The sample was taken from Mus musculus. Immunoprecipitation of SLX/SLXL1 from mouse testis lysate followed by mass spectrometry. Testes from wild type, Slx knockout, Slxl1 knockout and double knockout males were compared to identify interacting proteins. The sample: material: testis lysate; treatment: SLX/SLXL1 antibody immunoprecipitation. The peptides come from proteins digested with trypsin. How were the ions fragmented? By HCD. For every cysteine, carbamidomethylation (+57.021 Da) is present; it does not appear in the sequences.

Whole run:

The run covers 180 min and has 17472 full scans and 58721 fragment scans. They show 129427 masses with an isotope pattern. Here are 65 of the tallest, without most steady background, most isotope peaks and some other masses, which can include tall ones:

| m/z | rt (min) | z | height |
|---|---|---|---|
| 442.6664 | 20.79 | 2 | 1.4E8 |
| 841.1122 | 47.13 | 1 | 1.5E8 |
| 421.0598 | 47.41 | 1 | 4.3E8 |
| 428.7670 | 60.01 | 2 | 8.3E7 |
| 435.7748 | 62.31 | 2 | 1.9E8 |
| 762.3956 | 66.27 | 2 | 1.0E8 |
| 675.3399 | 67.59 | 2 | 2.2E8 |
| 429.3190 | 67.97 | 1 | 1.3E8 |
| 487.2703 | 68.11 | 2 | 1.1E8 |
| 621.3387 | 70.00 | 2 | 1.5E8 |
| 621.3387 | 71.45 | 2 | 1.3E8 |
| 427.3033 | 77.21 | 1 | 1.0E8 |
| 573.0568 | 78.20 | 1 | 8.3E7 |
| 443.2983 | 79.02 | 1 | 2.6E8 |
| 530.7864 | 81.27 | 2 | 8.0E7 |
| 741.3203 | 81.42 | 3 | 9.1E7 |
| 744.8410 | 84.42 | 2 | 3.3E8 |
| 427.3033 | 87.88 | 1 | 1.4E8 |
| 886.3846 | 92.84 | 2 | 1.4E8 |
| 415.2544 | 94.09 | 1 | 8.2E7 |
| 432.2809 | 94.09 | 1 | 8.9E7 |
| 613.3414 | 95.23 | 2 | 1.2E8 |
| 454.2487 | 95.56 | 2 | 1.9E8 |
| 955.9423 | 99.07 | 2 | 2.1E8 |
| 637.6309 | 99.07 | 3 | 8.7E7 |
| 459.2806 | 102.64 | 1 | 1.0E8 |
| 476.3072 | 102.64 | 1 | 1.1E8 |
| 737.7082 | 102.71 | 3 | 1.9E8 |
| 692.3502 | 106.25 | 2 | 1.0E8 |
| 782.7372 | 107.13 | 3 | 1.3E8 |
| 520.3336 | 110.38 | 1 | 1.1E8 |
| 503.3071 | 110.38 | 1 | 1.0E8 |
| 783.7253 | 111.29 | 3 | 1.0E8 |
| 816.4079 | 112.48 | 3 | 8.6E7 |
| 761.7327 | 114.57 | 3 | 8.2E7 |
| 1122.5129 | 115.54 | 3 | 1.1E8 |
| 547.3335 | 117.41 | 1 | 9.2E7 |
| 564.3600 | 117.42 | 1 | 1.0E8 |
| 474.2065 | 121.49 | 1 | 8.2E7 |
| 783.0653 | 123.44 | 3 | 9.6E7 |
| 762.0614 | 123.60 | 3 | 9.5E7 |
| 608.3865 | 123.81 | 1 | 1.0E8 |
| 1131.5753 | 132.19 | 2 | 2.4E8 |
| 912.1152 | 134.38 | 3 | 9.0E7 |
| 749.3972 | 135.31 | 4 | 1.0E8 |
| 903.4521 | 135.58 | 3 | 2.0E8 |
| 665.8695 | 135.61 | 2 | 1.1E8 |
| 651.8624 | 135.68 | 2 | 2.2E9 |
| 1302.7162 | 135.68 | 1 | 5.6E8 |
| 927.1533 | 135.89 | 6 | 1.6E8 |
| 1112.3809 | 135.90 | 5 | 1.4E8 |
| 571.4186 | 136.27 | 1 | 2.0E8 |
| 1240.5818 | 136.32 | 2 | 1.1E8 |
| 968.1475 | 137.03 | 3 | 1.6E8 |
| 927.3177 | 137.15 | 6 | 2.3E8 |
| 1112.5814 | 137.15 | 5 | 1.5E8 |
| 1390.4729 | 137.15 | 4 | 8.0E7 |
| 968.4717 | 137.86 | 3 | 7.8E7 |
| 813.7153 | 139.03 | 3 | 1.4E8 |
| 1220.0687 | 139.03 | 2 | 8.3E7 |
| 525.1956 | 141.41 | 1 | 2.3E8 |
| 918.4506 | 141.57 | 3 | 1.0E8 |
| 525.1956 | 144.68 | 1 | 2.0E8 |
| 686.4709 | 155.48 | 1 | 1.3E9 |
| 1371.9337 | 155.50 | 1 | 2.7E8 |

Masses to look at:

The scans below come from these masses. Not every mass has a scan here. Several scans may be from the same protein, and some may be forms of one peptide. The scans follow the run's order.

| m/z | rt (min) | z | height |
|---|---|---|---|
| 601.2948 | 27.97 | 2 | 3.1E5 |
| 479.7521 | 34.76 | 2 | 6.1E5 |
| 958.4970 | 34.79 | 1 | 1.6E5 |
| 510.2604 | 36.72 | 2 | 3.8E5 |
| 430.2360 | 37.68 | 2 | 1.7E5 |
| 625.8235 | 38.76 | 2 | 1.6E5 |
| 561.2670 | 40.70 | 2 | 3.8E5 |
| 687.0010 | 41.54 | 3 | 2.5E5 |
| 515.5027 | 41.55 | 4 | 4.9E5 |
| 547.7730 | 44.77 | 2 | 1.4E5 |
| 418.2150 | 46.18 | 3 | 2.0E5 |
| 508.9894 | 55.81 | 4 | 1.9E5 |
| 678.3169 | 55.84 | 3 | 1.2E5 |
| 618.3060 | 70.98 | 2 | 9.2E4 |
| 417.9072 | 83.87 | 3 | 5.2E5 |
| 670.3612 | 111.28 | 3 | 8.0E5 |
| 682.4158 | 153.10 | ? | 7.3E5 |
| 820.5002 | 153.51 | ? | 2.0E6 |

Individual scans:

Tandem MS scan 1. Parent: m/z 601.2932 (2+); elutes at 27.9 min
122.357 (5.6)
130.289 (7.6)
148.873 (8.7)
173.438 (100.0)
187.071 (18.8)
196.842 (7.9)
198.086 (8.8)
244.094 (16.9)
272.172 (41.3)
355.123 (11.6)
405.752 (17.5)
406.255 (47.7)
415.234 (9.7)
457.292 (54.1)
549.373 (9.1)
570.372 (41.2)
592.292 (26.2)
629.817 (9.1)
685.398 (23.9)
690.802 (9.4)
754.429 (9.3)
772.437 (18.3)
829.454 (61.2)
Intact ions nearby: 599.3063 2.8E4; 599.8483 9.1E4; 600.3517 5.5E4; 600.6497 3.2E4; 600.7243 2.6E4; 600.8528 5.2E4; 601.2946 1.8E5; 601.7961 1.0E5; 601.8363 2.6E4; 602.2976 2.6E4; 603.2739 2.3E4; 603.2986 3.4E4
Identified fragments: b2 at 187.07, b3 at 244.09, y2 at 272.17, b4-H2O at 355.12, y8^2 at 415.23, y4 at 457.29, y5 at 570.37, p-H2O^2 at 592.29, y6 at 685.40, y7-H2O at 754.43, y7 at 772.44, y8 at 829.45
Top hit: EGGEGSDLGKPR, very strong
Protein: Centrosomal protein of 131 kDa (Cep131, Q62036)

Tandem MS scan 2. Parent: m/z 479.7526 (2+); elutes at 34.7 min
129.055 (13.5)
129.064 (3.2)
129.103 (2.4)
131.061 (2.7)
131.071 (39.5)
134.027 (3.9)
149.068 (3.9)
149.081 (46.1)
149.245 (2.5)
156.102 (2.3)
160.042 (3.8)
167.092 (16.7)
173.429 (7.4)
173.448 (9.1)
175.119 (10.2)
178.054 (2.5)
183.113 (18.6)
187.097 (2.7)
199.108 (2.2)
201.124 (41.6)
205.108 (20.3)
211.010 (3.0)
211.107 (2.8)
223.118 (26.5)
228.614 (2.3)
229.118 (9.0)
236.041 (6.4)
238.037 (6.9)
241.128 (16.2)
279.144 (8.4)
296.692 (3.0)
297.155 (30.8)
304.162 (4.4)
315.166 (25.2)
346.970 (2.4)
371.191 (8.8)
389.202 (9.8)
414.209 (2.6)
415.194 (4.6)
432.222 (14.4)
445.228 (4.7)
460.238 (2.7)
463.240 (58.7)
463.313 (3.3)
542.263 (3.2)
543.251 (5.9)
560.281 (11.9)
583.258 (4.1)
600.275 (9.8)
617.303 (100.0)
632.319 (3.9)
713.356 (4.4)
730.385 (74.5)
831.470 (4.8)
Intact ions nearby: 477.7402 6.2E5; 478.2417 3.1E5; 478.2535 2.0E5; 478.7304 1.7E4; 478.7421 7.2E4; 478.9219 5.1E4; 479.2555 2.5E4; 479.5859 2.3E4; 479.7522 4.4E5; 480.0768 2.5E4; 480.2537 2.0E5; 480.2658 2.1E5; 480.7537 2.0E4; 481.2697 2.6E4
Identified fragments: y1 at 175.12, a2 at 201.12, b2-H2O at 211.11, b2 at 229.12, y2 at 304.16, y3-H2O at 414.21, y3-NH3 at 415.19, y3 at 432.22, y4-H2O at 542.26, y4-NH3 at 543.25, y4 at 560.28, y5-NH3 at 600.28, y5 at 617.30, y6-NH3 at 713.36, y6 at 730.39
Top hit: EVLGQQER, very strong
Protein: Centrosomal protein of 131 kDa (Cep131, Q62036)

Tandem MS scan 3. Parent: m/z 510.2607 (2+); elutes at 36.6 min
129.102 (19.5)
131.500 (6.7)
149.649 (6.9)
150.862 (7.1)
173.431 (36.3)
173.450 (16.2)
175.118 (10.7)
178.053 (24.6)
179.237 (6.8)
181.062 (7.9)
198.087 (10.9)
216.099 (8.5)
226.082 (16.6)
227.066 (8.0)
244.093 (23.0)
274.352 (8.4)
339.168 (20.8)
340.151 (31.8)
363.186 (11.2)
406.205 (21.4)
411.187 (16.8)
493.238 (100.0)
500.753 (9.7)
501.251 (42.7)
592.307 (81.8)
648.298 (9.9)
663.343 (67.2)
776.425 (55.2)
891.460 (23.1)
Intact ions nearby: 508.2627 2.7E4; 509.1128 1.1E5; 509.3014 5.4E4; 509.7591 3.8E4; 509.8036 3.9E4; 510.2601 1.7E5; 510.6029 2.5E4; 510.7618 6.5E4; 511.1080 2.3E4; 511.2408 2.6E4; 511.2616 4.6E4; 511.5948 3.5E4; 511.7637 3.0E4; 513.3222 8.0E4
Identified fragments: y1 at 175.12, a2 at 216.10, b2-H2O at 226.08, b2-NH3 at 227.07, b2 at 244.09, b3-H2O at 339.17, b3-NH3 at 340.15, y4 at 406.21, b4-NH3 at 411.19, y5 at 493.24, p-H2O^2 at 501.25, y6 at 592.31, y7 at 663.34, y8 at 776.43, y9 at 891.46
Top hit: QDLAVSGSSR, very strong
Protein: Centrosomal protein of 131 kDa (Cep131, Q62036)

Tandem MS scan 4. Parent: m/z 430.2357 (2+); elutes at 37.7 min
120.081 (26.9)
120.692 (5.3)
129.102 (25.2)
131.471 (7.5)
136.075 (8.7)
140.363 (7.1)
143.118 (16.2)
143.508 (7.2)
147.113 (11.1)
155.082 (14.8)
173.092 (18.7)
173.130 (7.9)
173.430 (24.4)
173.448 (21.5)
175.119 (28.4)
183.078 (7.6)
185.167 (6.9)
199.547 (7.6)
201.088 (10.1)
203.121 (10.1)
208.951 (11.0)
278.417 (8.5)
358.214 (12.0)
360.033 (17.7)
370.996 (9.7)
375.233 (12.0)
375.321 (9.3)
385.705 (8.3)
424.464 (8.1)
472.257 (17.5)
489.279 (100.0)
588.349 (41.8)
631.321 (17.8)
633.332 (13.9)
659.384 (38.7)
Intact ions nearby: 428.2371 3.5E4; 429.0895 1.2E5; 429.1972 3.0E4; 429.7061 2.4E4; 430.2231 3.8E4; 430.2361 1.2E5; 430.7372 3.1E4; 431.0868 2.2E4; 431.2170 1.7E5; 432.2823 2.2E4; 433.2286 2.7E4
Identified fragments: a2 at 173.09, y1 at 175.12, b2-H2O at 183.08, b2 at 201.09, y3-NH3 at 358.21, y3 at 375.23, y4-NH3 at 472.26, y4 at 489.28, y5 at 588.35, y6 at 659.38
Top hit: EAAVNSLR, very strong
Protein: Centrosomal protein of 131 kDa (Cep131, Q62036)

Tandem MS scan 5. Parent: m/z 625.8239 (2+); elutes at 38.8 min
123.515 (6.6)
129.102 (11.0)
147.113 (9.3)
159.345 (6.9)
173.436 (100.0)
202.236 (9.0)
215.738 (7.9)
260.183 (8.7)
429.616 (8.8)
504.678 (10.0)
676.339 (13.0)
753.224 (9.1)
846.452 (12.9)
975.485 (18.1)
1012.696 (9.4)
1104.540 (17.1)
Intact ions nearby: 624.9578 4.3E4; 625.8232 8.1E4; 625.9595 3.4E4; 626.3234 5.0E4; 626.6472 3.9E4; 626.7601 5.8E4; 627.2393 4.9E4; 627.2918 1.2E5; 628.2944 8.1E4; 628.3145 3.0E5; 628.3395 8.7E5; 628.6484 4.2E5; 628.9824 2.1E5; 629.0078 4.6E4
Identified fragments: y1-H2O at 129.10, y1 at 147.11, b5 at 676.34, b7 at 846.45, b8 at 975.49, b9 at 1104.54
Top hit: RLYNEVAEEK, strong
Protein: Centrosomal protein of 131 kDa (Cep131, Q62036)

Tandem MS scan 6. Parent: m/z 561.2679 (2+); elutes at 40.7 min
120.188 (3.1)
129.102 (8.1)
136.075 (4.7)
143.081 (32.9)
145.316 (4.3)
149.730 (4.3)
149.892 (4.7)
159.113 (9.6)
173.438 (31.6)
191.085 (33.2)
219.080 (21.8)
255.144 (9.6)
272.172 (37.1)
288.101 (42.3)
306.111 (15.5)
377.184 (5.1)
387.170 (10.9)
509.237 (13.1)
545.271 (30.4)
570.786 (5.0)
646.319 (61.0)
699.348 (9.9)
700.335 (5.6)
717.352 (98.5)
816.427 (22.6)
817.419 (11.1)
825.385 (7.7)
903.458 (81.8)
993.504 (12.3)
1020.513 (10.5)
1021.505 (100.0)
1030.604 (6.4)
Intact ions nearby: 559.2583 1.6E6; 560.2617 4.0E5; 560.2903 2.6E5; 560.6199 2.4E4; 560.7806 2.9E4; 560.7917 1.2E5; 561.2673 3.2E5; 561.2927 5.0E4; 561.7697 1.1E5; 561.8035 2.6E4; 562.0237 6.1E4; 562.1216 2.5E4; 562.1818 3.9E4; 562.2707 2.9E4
Identified fragments: a2 at 191.09, b2 at 219.08, y2-NH3 at 255.14, y2 at 272.17, b3-H2O at 288.10, b3 at 306.11, b4-H2O at 387.17, y10-NH3^2 at 509.24, y5 at 545.27, y6 at 646.32, y7-H2O at 699.35, y7-NH3 at 700.34, y7 at 717.35, y8 at 816.43, y9 at 903.46
Top hit: SMSVATGSEPR, very strong
Protein: Centrosomal protein of 131 kDa (Cep131, Q62036)

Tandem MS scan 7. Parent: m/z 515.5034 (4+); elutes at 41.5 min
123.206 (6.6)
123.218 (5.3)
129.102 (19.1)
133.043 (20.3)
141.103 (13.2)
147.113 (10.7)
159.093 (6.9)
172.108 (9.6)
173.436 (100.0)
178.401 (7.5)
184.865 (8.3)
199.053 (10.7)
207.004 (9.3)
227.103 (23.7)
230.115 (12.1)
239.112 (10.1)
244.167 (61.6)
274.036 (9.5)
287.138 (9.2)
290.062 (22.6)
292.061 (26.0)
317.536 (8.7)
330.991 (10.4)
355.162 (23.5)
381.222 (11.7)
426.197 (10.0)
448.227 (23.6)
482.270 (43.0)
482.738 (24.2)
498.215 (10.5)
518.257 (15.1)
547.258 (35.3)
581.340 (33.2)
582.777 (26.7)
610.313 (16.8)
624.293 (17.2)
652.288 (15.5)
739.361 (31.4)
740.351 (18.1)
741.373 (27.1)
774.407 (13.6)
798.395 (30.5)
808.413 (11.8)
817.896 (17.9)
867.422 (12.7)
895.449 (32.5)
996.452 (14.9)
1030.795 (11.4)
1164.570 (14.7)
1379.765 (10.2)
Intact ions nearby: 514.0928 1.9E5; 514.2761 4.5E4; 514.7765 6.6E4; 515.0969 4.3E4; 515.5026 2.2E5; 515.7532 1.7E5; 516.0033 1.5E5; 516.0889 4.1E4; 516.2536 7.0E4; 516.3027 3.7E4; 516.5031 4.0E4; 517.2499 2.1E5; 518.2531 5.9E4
Identified fragments: y1-H2O at 129.10, Imm-C(cam) at 133.04, a2 at 141.10, y1 at 147.11, y2 at 244.17, internal PEQ at 355.16, y3 at 381.22, b4 at 426.20, y8^2 at 448.23, y4 at 482.27, internal CVTH at 498.22, b9^2 at 518.26, y5 at 581.34, b10^2 at 582.78, internal PRPMQ at 610.31, internal PGCVTH at 652.29, internal PRPMQE at 739.36, y6 at 741.37, y7 at 798.40, y8 at 895.45
Top hit: APEQPRPMQEPGCVTHPK, very strong
Protein: Centrosomal protein of 131 kDa (Cep131, Q62036)

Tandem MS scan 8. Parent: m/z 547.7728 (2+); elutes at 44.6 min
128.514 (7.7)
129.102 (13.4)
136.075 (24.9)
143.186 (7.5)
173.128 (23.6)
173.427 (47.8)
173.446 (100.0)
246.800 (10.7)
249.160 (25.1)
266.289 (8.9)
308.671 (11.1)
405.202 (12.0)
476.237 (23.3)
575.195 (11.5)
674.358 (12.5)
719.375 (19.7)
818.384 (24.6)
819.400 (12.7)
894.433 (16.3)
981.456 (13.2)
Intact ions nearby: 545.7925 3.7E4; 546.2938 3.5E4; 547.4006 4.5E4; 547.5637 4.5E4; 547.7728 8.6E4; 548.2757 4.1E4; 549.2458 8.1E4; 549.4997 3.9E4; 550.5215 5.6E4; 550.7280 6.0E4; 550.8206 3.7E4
Identified fragments: y1-H2O at 129.10, Imm-Y at 136.08, a2 at 249.16, y3 at 405.20, y4 at 476.24, y7 at 818.38, b7 at 819.40, y8 at 981.46
Top hit: LYNEVAEEK, very strong
Protein: Centrosomal protein of 131 kDa (Cep131, Q62036)

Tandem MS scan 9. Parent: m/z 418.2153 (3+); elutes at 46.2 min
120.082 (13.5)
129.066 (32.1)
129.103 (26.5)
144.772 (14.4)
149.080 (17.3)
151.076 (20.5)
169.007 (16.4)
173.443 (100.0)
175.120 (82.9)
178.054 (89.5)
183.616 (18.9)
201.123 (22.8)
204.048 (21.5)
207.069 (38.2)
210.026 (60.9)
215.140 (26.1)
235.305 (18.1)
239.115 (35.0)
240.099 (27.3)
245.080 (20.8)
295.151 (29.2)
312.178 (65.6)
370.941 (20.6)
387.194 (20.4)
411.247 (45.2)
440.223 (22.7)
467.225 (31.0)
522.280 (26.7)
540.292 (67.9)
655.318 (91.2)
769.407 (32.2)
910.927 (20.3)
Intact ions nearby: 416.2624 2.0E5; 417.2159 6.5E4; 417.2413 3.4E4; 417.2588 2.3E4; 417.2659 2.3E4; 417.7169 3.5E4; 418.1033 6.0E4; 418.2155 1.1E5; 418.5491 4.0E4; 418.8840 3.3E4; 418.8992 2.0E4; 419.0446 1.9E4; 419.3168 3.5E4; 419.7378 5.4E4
Identified fragments: y1 at 175.12, b2-H2O at 239.12, b2-NH3 at 240.10, internal DE at 245.08, y2-NH3 at 295.15, y2 at 312.18, y3 at 411.25, y7-H2O^2 at 440.22, b4-H2O at 467.23, y4-H2O at 522.28, y4 at 540.29, y5 at 655.32
Top hit: QQVELDEVHR, very strong
Protein: Centrosomal protein of 131 kDa (Cep131, Q62036)

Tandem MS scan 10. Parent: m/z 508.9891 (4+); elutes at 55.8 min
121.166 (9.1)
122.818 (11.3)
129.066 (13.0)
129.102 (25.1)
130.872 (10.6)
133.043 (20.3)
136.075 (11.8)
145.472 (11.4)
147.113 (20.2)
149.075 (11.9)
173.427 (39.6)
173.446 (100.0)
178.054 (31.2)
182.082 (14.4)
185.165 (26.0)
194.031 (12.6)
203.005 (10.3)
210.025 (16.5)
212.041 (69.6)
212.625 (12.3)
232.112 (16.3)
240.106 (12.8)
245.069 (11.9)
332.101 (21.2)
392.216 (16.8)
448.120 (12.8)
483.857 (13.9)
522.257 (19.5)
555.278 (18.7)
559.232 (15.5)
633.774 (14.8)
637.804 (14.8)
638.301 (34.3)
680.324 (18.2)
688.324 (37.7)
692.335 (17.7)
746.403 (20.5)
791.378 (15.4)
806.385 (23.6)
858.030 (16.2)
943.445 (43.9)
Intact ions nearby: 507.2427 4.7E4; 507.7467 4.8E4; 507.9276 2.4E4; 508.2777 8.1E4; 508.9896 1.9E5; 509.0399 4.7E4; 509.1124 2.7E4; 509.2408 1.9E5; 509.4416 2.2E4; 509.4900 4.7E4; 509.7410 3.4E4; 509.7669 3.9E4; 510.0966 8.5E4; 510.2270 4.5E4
Identified fragments: b2 at 129.07, y1-H2O at 129.10, Imm-C(cam) at 133.04, Imm-Y at 136.08, y1 at 147.11, internal GNC at 332.10, y4 at 392.22, y5 at 555.28, b6 at 559.23, y11^2 at 637.80, y12^2 at 688.32, y6 at 692.34, y7 at 806.39, y8 at 943.45
Top hit: GAVGNCVTTMVHNHYASSK, very strong
Protein: Centrosomal protein of 131 kDa (Cep131, Q62036)

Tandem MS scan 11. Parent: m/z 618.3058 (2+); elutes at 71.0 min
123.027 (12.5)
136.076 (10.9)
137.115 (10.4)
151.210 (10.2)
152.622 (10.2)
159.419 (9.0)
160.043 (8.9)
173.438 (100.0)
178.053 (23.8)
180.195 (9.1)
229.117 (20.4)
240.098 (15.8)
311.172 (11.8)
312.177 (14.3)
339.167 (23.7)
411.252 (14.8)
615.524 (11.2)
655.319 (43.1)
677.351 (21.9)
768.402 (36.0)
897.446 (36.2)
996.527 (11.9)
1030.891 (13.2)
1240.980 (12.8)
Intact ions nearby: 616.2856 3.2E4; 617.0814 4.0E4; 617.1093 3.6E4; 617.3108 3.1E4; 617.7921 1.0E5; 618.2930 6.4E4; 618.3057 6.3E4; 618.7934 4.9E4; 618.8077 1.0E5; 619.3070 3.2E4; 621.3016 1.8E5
Relative to scan 9, this peptide measures about 17.03 Da lighter. Shared peaks include that scan's y2, y3 and y5.
Identified fragments: internal VE at 229.12, b2 at 240.10, a3 at 311.17, y2 at 312.18, b3 at 339.17, y3 at 411.25, y5 at 655.32, y6 at 768.40, y7 at 897.45
Top hit: (-17.03)-QQVELDEVHR, very strong
Protein: Centrosomal protein of 131 kDa (Cep131, Q62036)

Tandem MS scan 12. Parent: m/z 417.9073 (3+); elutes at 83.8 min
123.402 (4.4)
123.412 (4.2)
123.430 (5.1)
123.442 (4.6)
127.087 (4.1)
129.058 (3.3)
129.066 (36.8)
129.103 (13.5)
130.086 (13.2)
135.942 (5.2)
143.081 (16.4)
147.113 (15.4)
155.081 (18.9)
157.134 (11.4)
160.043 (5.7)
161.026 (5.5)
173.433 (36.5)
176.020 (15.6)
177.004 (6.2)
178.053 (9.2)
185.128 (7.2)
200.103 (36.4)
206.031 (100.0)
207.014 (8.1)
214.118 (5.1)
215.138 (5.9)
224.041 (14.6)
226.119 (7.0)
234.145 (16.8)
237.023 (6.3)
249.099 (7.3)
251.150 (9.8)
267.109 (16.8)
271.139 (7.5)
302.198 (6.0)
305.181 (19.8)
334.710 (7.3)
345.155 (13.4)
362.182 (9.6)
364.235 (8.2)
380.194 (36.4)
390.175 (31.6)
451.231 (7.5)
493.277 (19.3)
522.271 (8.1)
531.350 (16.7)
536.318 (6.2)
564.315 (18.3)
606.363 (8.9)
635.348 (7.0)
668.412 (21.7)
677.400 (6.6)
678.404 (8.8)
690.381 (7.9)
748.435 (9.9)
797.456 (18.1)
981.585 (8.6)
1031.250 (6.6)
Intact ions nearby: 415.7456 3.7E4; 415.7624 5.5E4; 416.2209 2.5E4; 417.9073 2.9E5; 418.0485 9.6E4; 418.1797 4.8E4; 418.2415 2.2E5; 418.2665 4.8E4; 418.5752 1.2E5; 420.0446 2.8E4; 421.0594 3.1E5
Identified fragments: b2 at 129.07, y1-H2O at 129.10, y1-NH3 at 130.09, y1 at 147.11, b3 at 200.10, internal AAA at 214.12, y2 at 234.15, b4 at 271.14, y3 at 305.18, y6^2 at 334.71, internal LEH-H2O at 362.18, internal HLL at 364.24, internal LEH at 380.19, internal ALEH at 451.23, internal LEHL at 493.28, y5 at 531.35, y6 at 668.41, y7 at 797.46, y9 at 981.59
Top hit: AGAAALEHLLASK, very strong
Protein: Centrosomal protein of 131 kDa (Cep131, Q62036)

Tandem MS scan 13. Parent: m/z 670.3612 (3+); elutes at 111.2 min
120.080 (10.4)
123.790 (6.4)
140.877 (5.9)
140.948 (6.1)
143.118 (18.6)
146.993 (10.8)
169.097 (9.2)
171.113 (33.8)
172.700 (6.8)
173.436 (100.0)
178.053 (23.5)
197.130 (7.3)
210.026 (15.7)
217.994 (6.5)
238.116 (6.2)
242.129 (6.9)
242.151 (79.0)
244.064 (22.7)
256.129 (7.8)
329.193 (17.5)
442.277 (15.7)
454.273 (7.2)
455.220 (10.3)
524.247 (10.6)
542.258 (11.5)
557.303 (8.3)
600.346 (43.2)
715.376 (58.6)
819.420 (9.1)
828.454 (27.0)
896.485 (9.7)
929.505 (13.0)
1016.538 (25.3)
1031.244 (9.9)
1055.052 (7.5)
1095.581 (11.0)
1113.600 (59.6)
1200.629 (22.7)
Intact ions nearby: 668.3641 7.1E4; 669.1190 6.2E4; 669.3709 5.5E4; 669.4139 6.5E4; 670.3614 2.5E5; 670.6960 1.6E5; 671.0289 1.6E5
Identified fragments: a2 at 143.12, internal PA at 169.10, b2 at 171.11, b3 at 242.15, internal PAS at 256.13, y3 at 329.19, y4 at 442.28, internal PASAQS at 542.26, y11^2 at 557.30, y6 at 600.35, y7 at 715.38, y17-NH3^2 at 819.42, y8 at 828.45, b10 at 896.49, y9 at 929.51, y10 at 1016.54, y11-H2O at 1095.58, y11 at 1113.60, y12 at 1200.63
Top hit: GLALPASAQSPSTLDSALGPR, very strong
Protein: Centrosomal protein of 131 kDa (Cep131, Q62036)

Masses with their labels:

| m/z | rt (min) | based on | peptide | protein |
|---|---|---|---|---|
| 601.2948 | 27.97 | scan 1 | EGGEGSDLGKPR | Cep131 |
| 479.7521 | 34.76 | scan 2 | EVLGQQER | Cep131 |
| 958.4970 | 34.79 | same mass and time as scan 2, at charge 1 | EVLGQQER | Cep131 |
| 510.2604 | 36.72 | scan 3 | QDLAVSGSSR | Cep131 |
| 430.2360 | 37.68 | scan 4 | EAAVNSLR | Cep131 |
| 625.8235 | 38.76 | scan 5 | RLYNEVAEEK | Cep131 |
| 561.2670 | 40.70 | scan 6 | SMSVATGSEPR | Cep131 |
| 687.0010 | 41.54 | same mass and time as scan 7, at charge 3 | APEQPRPMQEPGCVTHPK | Cep131 |
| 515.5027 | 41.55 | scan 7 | APEQPRPMQEPGCVTHPK | Cep131 |
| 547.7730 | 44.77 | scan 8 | LYNEVAEEK | Cep131 |
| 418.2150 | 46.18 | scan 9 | QQVELDEVHR | Cep131 |
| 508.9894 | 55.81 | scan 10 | GAVGNCVTTMVHNHYASSK | Cep131 |
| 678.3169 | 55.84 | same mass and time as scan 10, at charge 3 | GAVGNCVTTMVHNHYASSK | Cep131 |
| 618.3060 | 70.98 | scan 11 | (-17.03)-QQVELDEVHR | Cep131 |
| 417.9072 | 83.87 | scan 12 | AGAAALEHLLASK | Cep131 |
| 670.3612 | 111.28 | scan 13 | GLALPASAQSPSTLDSALGPR | Cep131 |
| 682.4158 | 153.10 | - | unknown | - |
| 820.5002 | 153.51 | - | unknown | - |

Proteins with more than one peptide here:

- Scans 1, 2, 3, 4, 5, 6, 7, 8, 9, 10, 11, 12 and 13: 12 peptides of Centrosomal protein of 131 kDa (Cep131, Q62036). These scans cover residues 45-55, 135-155, 174-192, 217-228, 282-294, 361-378, 424-433, 741-748, 772-781, 1006-1015 and 1025-1032 of its 1060 residues.